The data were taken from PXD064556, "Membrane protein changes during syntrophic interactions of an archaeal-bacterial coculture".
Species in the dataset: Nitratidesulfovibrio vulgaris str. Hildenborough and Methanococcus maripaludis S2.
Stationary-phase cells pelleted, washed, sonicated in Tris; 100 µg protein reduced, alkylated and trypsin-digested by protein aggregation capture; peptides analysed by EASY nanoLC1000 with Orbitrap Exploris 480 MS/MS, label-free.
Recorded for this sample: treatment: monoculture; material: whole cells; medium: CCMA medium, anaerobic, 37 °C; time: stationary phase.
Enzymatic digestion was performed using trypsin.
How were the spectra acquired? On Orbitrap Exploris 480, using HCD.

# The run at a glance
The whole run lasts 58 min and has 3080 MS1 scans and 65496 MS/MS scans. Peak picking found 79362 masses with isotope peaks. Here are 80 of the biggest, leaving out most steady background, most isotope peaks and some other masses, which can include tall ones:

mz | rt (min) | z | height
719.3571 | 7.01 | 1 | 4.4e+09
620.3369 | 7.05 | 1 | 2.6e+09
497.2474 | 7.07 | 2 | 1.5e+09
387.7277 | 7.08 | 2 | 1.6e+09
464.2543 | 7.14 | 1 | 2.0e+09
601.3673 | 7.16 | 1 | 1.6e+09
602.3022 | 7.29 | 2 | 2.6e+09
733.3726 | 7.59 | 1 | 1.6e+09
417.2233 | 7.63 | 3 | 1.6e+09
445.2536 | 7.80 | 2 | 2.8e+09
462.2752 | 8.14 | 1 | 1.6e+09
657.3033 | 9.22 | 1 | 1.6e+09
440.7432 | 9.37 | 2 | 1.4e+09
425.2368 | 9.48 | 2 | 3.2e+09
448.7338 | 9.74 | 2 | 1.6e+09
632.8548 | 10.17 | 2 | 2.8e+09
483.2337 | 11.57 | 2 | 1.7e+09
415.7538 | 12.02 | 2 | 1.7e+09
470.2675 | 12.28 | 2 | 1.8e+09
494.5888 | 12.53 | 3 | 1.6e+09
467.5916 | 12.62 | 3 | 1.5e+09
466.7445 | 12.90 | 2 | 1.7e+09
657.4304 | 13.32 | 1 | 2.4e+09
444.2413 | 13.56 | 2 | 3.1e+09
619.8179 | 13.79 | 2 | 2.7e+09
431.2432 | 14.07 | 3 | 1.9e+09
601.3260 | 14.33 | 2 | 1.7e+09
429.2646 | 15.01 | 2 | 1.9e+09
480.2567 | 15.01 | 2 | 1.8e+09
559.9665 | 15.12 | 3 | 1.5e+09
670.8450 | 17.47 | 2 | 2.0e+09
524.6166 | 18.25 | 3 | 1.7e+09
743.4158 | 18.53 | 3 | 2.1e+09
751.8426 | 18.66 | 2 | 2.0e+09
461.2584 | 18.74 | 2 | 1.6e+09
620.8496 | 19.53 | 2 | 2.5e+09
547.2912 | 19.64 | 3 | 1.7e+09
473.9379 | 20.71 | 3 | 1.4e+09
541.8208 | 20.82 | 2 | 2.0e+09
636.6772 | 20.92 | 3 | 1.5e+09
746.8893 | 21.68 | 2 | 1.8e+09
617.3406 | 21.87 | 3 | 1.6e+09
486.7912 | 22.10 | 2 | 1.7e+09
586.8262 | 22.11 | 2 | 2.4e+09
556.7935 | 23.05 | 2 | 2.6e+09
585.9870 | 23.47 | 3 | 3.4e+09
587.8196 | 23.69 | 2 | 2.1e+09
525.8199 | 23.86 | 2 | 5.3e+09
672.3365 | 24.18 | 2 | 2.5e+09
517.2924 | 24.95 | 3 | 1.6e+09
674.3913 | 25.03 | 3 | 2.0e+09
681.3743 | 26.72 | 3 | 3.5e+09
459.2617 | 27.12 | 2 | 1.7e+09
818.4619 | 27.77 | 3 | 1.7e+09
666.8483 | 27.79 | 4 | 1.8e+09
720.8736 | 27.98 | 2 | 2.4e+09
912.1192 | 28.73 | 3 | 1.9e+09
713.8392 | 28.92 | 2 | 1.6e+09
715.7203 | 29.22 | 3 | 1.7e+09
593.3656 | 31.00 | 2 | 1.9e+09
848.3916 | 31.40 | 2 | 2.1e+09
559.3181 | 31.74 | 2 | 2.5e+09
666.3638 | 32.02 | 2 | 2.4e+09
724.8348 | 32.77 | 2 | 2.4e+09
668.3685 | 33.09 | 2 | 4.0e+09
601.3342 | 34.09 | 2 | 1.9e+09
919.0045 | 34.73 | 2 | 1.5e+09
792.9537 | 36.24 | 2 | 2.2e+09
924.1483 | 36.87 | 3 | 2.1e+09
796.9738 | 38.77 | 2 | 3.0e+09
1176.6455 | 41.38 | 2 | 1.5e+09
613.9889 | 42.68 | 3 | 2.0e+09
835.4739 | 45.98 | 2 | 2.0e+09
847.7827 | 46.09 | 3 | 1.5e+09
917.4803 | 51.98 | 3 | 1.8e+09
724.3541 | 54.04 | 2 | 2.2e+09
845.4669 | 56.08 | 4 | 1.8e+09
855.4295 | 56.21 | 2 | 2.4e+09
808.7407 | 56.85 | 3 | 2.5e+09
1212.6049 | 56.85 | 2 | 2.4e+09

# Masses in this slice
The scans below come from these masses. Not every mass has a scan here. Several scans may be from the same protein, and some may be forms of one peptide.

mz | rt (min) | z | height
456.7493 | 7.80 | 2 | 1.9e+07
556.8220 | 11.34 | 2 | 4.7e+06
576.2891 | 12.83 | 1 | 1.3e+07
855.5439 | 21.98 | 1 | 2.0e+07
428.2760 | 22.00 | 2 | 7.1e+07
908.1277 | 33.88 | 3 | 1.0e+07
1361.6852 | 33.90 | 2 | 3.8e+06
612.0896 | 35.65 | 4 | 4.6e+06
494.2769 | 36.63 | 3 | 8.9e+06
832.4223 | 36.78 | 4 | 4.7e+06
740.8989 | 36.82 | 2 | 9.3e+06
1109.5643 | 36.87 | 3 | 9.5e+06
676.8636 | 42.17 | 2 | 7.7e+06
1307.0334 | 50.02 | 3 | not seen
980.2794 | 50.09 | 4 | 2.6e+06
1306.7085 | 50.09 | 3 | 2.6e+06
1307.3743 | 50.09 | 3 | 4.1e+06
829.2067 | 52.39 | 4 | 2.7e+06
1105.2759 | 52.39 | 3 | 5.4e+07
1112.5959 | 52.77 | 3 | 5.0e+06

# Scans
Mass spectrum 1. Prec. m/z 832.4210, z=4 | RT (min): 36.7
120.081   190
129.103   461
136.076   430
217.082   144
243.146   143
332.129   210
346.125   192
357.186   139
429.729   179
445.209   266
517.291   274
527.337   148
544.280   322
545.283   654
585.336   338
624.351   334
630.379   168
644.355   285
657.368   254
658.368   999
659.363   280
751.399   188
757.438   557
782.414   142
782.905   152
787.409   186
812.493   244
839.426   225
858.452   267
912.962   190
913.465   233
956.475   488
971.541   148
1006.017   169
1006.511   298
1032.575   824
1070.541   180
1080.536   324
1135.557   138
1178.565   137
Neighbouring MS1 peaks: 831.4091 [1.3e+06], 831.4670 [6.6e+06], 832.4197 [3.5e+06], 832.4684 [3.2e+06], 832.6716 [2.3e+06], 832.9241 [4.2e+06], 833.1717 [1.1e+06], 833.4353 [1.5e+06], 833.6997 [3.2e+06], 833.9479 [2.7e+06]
Fragment assignments: {"y6": 751.399, "y9": 1032.575, "y14^2": 782.414, "y15^2": 839.426, "y16^2": 912.962, "y17^2": 956.475, "y18^2": 1006.017, "y19^2": 1070.541, "y21^2": 1178.565, "b2": 243.146, "b3": 357.186, "b6": 624.351, "b7": 787.409, "b8": 858.452, "b8^2": 429.729, "b9": 971.541, "y1-18": 129.103, "internal-SEE": 346.125, "Imm-F": 120.081, "Imm-Y": 136.076, "y16^2 M+1": 913.465, "y18^2 M+1": 1006.511}
Sequences that fit:
1. NKNPGIYALSEEVSFNSETDVPAIKEFAEK - probable

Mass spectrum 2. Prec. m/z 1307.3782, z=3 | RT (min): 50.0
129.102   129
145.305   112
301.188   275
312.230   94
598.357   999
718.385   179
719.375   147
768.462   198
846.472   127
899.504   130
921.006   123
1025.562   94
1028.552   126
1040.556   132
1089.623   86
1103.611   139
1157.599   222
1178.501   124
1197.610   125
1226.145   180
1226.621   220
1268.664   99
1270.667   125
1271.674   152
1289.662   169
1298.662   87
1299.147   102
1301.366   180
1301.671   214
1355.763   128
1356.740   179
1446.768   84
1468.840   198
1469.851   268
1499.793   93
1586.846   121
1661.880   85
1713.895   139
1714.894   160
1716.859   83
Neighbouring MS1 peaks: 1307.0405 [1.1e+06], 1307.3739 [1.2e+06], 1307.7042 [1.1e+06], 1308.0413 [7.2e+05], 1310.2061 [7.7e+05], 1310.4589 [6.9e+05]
Fragment assignments: {"y3": 301.188, "y6": 598.357, "y8": 768.462, "y9": 899.504, "y10": 1028.552, "y11": 1157.599, "y12": 1270.667, "y17": 1713.895, "y21^2": 1040.556, "b6": 718.385, "b7": 846.472, "b12": 1355.763, "b13": 1468.840, "y1-18": 129.102, "y12 M+1": 1271.674, "b13 M+1": 1469.851, "y17 M+1": 1714.894}
Sequences that fit:
1. EFAEKIKPEIAVIGPESPLGVGASDLLEEMGIPTVGPK via the M+2 peak - probable

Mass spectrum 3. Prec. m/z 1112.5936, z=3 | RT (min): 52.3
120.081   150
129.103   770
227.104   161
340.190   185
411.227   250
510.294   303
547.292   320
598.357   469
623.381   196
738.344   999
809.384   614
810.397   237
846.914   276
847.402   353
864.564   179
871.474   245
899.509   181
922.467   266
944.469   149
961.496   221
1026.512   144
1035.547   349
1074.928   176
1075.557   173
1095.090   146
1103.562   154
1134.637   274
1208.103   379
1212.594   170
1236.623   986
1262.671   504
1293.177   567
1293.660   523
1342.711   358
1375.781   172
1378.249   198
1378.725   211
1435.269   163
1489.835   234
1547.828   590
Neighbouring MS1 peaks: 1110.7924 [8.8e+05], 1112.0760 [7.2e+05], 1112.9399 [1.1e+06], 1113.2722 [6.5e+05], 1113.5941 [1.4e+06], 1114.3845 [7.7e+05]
Fragment assignments: {"y6": 598.357, "y9": 899.509, "y24^2": 1208.103, "y25^2": 1236.623, "y26^2": 1293.177, "y27^2": 1342.711, "y28^2": 1378.249, "y31^2": 1547.828, "b8": 864.564, "y1-18": 129.103, "y22-17^2": 1075.557, "internal-PEI": 340.190, "internal-PEIA": 411.227, "internal-PEIAV": 510.294, "internal-PEIAVI": 623.381}
Sequences that fit:
1. IKPEIAVIGPESPLGVGASDLLEEMGIPTVGPK and a sodium ion in place of a proton (+21.982 Da), position not fixed by the fragments - outside chance

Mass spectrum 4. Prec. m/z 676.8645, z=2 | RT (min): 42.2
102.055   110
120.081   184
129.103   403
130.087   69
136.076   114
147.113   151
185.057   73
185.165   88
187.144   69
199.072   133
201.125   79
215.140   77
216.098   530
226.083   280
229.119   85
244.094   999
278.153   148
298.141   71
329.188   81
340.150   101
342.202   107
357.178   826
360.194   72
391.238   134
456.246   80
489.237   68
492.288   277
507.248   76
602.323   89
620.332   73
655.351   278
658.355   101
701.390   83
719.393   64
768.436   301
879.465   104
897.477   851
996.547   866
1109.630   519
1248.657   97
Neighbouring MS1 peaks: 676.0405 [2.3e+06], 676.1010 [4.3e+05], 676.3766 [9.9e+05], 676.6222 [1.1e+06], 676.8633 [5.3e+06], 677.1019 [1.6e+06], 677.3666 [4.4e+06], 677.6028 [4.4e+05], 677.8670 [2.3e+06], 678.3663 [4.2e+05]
Fragment assignments: {"y1": 147.113, "y2": 278.153, "y3": 391.238, "y4": 492.288, "y5": 655.351, "y6": 768.436, "y7": 897.477, "y8": 996.547, "y9": 1109.630, "b2": 244.094, "b3": 357.178, "b4": 456.246, "y1-18": 129.103, "y1-17": 130.087, "y7-18": 879.465, "b2-18": 226.083, "b3-17": 340.150, "a2": 216.098, "internal-TL-28": 187.144, "internal-VE-28": 201.125, "internal-TL": 215.140, "internal-VE": 229.119, "internal-ELV": 342.202, "internal-ELYT": 507.248, "Imm-E": 102.055, "Imm-Y": 136.076}
Sequences that fit:
1. NELVELYTLMK - uncertain
2. NELVEIYTLMK - uncertain

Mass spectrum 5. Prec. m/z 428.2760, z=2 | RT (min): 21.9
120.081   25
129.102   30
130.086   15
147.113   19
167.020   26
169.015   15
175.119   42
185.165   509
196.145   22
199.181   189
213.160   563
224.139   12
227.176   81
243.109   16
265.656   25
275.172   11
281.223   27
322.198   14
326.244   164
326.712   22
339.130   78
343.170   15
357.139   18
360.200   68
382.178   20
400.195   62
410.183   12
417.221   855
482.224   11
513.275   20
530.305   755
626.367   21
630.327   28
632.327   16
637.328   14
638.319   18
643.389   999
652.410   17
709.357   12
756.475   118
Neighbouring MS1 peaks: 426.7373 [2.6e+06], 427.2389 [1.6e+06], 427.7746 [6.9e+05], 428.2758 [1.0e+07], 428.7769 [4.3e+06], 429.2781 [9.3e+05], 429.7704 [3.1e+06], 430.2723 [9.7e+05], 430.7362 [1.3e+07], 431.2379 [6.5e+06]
Fragment assignments: {"y1": 175.119, "y4": 360.200, "y5": 417.221, "y6": 530.305, "y6^2": 265.656, "y7": 643.389, "y7^2": 322.198, "y8": 756.475, "b2": 213.160, "b3": 326.244, "y4-17": 343.170, "y5-17": 400.195, "y6-17": 513.275, "y7-17": 626.367, "a2": 185.165, "internal-LL-28": 199.181, "internal-LL": 227.176, "internal-GGGA": 243.109}
Sequences that fit:
1. VLLIGGGAR - secure

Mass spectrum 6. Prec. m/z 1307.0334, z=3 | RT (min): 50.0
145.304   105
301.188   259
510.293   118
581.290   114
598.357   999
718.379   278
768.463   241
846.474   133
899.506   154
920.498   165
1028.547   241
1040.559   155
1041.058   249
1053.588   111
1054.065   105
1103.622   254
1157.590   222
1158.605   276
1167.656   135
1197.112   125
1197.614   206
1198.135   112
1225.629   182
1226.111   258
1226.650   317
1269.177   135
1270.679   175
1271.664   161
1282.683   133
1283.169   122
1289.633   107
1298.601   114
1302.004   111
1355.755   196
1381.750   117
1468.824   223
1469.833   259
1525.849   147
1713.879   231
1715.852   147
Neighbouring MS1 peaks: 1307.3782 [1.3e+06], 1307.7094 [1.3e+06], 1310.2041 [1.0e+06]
Fragment assignments: {"y3": 301.188, "y6": 598.357, "y8": 768.463, "y9": 899.506, "y10": 1028.547, "y11": 1157.590, "y12": 1270.679, "y17": 1713.879, "y21^2": 1040.559, "y24^2": 1197.112, "y25^2": 1225.629, "b6": 718.379, "b7": 846.474, "b12": 1355.755, "b14": 1525.849, "b20^2": 1053.588, "b10-18": 1167.656, "internal-PEIAV": 510.293, "internal-PESPLG": 581.290, "y21^2 M+1": 1041.058, "y24^2 M+1": 1197.614}
Sequences that fit:
1. EFAEKIKPEIAVIGPESPLGVGASDLLEEMGIPTVGPK via the M+1 peak - probable

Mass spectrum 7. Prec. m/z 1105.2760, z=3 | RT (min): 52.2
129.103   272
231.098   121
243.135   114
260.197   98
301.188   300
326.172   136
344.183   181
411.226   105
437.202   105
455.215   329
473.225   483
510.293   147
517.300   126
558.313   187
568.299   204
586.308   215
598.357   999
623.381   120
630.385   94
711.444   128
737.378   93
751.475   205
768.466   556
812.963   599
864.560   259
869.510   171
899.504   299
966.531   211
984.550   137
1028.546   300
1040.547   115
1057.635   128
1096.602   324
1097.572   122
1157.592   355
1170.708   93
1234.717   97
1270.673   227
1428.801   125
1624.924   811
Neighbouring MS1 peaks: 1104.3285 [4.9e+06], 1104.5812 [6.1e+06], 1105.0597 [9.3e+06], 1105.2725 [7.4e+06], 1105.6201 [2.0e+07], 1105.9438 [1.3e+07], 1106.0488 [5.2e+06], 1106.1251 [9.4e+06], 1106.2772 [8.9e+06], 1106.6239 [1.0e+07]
Fragment assignments: {"y3": 301.188, "y6": 598.357, "y7": 711.444, "y8": 768.466, "y9": 899.504, "y10": 1028.546, "y11": 1157.592, "y12": 1270.673, "y21^2": 1040.547, "b7": 751.475, "b8": 864.560, "b12": 1234.717, "y1-18": 129.103, "internal-PEIA": 411.226, "internal-PEIAV": 510.293, "internal-PEIAVI": 623.381}
Sequences that fit:
1. IKPEIAVIGPESPLGVGASDLLEEMGIPTVGPK - probable
Probably co-isolated: ELTELPVEELAEKVIAGEIK (2+, m/z 1105.61): b2 243.135, y2 260.197, b3 344.183, b4 473.225, y5 517.300, b5 586.308, y6 630.385, y10 1057.635, y11 1170.708, y13 1428.801, y15 1624.924

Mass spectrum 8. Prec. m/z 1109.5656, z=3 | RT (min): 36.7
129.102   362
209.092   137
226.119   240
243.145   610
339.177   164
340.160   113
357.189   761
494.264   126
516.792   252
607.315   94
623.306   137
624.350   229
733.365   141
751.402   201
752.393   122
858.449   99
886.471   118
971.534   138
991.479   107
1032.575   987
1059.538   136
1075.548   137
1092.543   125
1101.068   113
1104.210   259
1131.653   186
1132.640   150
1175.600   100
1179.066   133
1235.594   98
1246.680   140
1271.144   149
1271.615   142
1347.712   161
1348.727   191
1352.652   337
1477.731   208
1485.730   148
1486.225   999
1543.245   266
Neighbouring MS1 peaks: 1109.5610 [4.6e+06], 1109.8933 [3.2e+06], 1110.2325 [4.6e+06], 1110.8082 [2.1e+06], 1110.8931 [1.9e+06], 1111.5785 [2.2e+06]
The same neutral mass as scan 1, at another charge and at about the same time. The peaks in common include scan 1's b2, b3, b6, b8, b9, y6 and y9.
Fragment assignments: {"y4": 494.264, "y5": 623.306, "y6": 751.402, "y9": 1032.575, "y9^2": 516.792, "y10": 1131.653, "y11": 1246.680, "y12": 1347.712, "y27^2": 1485.730, "b2": 243.145, "b3": 357.189, "b6": 624.350, "b8": 858.449, "b9": 971.534, "y1-18": 129.102, "b2-17": 226.119, "b3-18": 339.177, "b3-17": 340.160, "b6-17": 607.315}
Sequences that fit:
1. NKNPGIYALSEEVSFNSETDVPAIKEFAEK - probable

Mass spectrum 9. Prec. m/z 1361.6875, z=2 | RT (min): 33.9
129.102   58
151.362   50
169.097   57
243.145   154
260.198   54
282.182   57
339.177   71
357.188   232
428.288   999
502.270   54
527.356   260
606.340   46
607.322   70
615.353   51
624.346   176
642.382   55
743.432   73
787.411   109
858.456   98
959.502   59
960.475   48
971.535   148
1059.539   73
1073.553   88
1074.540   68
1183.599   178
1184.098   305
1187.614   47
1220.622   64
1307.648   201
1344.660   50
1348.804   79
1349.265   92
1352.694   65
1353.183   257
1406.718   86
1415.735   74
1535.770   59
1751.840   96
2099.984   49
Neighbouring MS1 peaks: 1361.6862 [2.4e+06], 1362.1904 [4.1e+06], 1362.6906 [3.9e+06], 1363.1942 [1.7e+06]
Relative to scan 1, the neutral mass is about 604.29 Da lighter. The peaks in common include scan 1's b2, b3, b6, b7, b8 and b9. Shifted by that mass: that scan's y9 to 428.288 (y4 here).
Fragment assignments: {"y2": 260.198, "y4": 428.288, "y5": 527.356, "y6": 642.382, "y7": 743.432, "y9": 959.502, "y10": 1073.553, "y11": 1220.622, "y12": 1307.648, "y13": 1406.718, "y14": 1535.770, "y16": 1751.840, "y22^2": 1183.599, "b2": 243.145, "b3": 357.188, "b6": 624.346, "b7": 787.411, "b8": 858.456, "b9": 971.535, "b11": 1187.614, "b13": 1415.735, "y1-18": 129.102, "b3-18": 339.177, "b6-18": 606.340, "b6-17": 607.322, "precursor-18^2": 1352.694, "precursor-17^2": 1353.183, "internal-PA": 169.097, "internal-PAI": 282.182, "internal-PGIYA": 502.270, "internal-PGIYAL": 615.353, "y22^2 M+1": 1184.098}
Sequences that fit:
1. NKNPGIYALSEEVSFNSETDVPAIK - secure

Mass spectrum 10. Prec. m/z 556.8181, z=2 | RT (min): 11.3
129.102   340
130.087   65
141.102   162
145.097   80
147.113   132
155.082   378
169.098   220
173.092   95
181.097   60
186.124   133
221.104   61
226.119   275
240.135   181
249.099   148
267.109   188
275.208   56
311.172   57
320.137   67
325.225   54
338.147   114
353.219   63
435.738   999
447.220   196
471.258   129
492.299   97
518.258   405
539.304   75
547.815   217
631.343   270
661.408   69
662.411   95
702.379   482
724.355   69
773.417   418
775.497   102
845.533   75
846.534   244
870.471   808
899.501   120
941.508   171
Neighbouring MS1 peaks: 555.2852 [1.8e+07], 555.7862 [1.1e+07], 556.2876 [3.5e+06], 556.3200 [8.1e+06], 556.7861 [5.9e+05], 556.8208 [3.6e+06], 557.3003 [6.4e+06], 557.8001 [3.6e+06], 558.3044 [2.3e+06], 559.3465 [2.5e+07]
Fragment assignments: {"y1": 147.113, "y2": 275.208, "y6": 661.408, "y8": 845.533, "b2": 267.109, "b3": 338.147, "y1-18": 129.102, "y1-17": 130.087, "b2-18": 249.099, "b3-18": 320.137, "y6 M+1": 662.411, "y8 M+1": 846.534}
Sequences that fit:
1. EHAIAMALKK via the M+1 peak - probable

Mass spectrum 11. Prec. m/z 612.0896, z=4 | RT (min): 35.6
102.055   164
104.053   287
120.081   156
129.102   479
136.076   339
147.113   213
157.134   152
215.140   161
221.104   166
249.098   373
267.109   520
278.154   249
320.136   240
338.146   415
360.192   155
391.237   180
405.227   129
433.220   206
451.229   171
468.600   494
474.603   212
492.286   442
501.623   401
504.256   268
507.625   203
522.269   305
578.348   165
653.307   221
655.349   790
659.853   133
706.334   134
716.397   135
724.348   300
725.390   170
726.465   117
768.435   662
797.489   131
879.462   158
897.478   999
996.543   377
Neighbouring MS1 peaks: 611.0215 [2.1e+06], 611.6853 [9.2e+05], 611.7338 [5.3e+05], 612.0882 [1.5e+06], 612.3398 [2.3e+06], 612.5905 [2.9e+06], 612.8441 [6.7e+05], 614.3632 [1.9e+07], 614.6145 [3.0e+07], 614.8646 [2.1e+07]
Fragment assignments: {"y1": 147.113, "y2": 278.154, "y3": 391.237, "y4": 492.286, "y5": 655.349, "y6": 768.435, "y7": 897.478, "y8": 996.543, "b2": 267.109, "b3": 338.146, "b4": 451.229, "b5": 522.269, "b6": 653.307, "b7": 724.348, "b13^2": 725.390, "y1-18": 129.102, "y7-18": 879.462, "b2-18": 249.098, "b3-18": 320.136, "b4-18": 433.220, "b5-18": 504.256, "b7-18": 706.334, "b12-18^2": 659.853, "b13-18^2": 716.397, "a1": 102.055, "internal-TL": 215.140, "Imm-M": 104.053, "Imm-Y": 136.076}
Sequences that fit:
1. EHAIAMALKKNELVELYTLMK - uncertain
2. EHAIAMALKKNELVEIYTLMK - uncertain

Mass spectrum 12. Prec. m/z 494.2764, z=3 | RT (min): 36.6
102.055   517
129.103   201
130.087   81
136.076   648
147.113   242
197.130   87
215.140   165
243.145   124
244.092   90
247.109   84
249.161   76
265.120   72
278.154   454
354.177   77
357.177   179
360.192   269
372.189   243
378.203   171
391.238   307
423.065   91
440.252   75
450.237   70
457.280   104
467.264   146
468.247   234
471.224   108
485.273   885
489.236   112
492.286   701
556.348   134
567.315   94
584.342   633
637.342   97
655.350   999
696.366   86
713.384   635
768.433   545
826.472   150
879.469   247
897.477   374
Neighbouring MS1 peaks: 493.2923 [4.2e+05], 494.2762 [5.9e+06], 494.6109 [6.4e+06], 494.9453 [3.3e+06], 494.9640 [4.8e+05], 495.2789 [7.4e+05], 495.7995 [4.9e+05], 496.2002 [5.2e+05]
Fragment assignments: {"y1": 147.113, "y2": 278.154, "y3": 391.238, "y4": 492.286, "y5": 655.350, "y6": 768.433, "y7": 897.477, "b2": 243.145, "b3": 372.189, "b4": 485.273, "b5": 584.342, "b6": 713.384, "b7": 826.472, "y1-18": 129.103, "y1-17": 130.087, "y5-18": 637.342, "y7-18": 879.469, "b3-18": 354.177, "b4-18": 467.264, "b4-17": 468.247, "b5-17": 567.315, "a4": 457.280, "a5": 556.348, "internal-TL-18": 197.130, "internal-TL": 215.140, "internal-NE": 244.092, "internal-YT-18": 247.109, "internal-YT": 265.120, "internal-NEL": 357.177, "internal-LYT-18": 360.192, "internal-LYT": 378.203, "Imm-E": 102.055, "Imm-Y": 136.076}
Sequences that fit:
1. KNELVELYTLMK - uncertain
2. KNELVEIYTLMK - uncertain

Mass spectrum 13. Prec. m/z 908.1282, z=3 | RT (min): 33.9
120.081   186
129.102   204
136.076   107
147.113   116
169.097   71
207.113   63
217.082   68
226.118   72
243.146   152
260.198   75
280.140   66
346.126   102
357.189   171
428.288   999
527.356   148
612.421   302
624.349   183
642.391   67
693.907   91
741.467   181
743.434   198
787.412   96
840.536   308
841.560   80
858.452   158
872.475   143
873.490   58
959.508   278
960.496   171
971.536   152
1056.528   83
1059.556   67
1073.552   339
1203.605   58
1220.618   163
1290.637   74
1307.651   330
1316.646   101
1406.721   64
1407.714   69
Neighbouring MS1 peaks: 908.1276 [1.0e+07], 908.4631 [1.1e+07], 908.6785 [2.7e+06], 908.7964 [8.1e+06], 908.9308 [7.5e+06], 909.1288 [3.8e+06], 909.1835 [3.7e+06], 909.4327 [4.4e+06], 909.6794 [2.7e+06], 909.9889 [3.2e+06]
The same neutral mass as scan 9, in a different charge state and at about the same time. The peaks in common include scan 9's y5, y6, y7, y9, y10, y11, y12 and y13.
Fragment assignments: {"y1": 147.113, "y2": 260.198, "y4": 428.288, "y5": 527.356, "y6": 642.391, "y7": 743.434, "y8": 872.475, "y9": 959.508, "y10": 1073.552, "y11": 1220.618, "y12": 1307.651, "y13": 1406.721, "b2": 243.146, "b3": 357.189, "b6": 624.349, "b7": 787.412, "b8": 858.452, "b9": 971.536, "b12": 1316.646, "y1-18": 129.102, "y10-17": 1056.528, "b2-17": 226.118, "internal-PA": 169.097, "internal-SE": 217.082, "internal-SEE": 346.126, "Imm-F": 120.081, "Imm-Y": 136.076, "y13 M+1": 1407.714}
Sequences that fit:
1. NKNPGIYALSEEVSFNSETDVPAIK - secure

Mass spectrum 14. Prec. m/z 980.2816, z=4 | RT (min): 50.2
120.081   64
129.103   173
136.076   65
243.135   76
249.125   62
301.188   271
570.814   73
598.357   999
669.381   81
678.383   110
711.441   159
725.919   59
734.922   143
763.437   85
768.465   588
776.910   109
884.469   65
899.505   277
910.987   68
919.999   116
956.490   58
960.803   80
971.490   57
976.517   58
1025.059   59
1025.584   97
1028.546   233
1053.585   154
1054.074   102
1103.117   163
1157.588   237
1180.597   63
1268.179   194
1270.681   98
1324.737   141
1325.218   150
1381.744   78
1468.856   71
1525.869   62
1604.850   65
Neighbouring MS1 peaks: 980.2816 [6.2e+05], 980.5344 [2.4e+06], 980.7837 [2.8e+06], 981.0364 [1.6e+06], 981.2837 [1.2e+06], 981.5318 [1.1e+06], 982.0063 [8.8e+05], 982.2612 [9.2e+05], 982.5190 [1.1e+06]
Relative to scan 7, this peptide measures about 604.29 Da heavier. Recurring here: scan 7's y3, y6, y7, y8, y9, y10, y11 and y12. Shifted by that mass: that scan's b8 to 1468.856 (b13 here).
Fragment assignments: {"y3": 301.188, "y6": 598.357, "y7": 711.441, "y8": 768.465, "y9": 899.505, "y10": 1028.546, "y11": 1157.588, "y12": 1270.681, "b12^2": 678.383, "b13": 1468.856, "b13^2": 734.922, "b14": 1525.869, "b14^2": 763.437, "b17^2": 919.999, "b19^2": 1025.059, "b20^2": 1053.585, "b21^2": 1103.117, "b25^2": 1268.179, "y1-18": 129.103, "b12-18^2": 669.381, "b13-18^2": 725.919, "b17-18^2": 910.987, "a2": 249.125, "internal-EI": 243.135, "Imm-F": 120.081}
Sequences that fit:
1. EFAEKIKPEIAVIGPESPLGVGASDLLEEMGIPTVGPK - probable

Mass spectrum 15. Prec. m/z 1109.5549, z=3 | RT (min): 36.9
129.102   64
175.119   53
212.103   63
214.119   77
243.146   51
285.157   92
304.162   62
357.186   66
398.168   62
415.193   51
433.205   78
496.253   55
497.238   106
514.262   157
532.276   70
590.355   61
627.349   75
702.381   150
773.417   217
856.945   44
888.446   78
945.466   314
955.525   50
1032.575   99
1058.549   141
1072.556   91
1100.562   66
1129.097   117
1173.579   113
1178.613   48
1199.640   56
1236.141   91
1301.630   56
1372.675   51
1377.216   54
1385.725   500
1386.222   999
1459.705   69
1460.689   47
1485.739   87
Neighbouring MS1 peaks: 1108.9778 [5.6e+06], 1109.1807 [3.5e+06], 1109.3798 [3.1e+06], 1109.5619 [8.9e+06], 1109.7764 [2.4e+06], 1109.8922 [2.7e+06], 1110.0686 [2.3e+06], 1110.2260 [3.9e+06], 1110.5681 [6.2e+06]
Same neutral mass as scan 1, in a different charge state and at about the same time. Shared peaks include scan 1's b2, b3 and y9.
Fragment assignments: {"y9": 1032.575, "y27^2": 1485.739, "b2": 243.146, "b3": 357.186, "y1-18": 129.102, "b6-17^2": 304.162}
Sequences that fit:
1. NKNPGIYALSEEVSFNSETDVPAIKEFAEK - uncertain

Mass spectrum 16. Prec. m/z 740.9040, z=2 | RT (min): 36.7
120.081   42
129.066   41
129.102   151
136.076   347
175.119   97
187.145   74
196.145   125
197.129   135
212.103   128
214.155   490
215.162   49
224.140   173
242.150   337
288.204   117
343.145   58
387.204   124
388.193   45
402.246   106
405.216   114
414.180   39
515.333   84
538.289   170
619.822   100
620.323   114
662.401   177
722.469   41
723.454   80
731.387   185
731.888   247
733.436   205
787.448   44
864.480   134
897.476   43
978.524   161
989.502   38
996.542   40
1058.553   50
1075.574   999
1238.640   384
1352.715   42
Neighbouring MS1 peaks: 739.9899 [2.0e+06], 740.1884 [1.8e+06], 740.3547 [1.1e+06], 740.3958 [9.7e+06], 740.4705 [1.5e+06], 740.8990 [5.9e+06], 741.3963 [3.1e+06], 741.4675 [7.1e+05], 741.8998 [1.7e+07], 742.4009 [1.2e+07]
Fragment assignments: none made
Sequences that fit: unidentified
Part of the spectrum fits: QIYPNMAFLGVAR (2+, m/z 740.40): y1 175.119, b2 242.150, y4 402.246, b3 405.216, y5 515.333, y6 662.401, y7 733.436, y8 864.480, y9 978.524, y10 1075.574, y11 1238.640

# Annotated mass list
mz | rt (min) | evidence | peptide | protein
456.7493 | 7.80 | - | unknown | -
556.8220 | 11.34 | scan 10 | EHAIAMALKK via the M+1 peak | purD
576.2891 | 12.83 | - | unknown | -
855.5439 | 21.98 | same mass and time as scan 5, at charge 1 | VLLIGGGAR | purD
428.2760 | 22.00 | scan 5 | VLLIGGGAR | purD
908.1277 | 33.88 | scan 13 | NKNPGIYALSEEVSFNSETDVPAIK | purD
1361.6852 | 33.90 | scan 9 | NKNPGIYALSEEVSFNSETDVPAIK | purD
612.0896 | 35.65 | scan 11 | EHAIAMALKKNELVELYTLMK (I or L uncertain) | purD
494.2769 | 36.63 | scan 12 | KNELVELYTLMK (I or L uncertain) | purD
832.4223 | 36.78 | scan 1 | NKNPGIYALSEEVSFNSETDVPAIKEFAEK | purD
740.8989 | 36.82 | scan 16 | unknown | -
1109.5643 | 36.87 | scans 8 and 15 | NKNPGIYALSEEVSFNSETDVPAIKEFAEK | purD
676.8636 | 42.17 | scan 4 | NELVELYTLMK (I or L uncertain) | purD
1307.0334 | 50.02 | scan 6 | EFAEKIKPEIAVIGPESPLGVGASDLLEEMGIPTVGPK via the M+1 peak | purD
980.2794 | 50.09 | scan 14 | EFAEKIKPEIAVIGPESPLGVGASDLLEEMGIPTVGPK | purD
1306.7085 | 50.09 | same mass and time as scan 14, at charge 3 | EFAEKIKPEIAVIGPESPLGVGASDLLEEMGIPTVGPK | purD
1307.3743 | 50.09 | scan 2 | EFAEKIKPEIAVIGPESPLGVGASDLLEEMGIPTVGPK via the M+2 peak | purD
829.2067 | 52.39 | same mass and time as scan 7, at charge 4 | IKPEIAVIGPESPLGVGASDLLEEMGIPTVGPK | purD
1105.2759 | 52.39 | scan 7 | IKPEIAVIGPESPLGVGASDLLEEMGIPTVGPK | purD
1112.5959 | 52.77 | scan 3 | IKPEIAVIGPESPLGVGASDLLEEMGIPTVGPK + a sodium ion in place of a proton (+21.982 Da) (site open) (only a guess) | purD, if the peptide is right

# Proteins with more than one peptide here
- Scans 1, 2, 4, 5, 6, 7, 8, 9, 10, 11, 12, 13 and 14: 9 peptides of Phosphoribosylamine--glycine ligase (purD, Q6M079). These scans cover residues 3-95 of its 444 residues. Scans 3 and 15 may belong here too.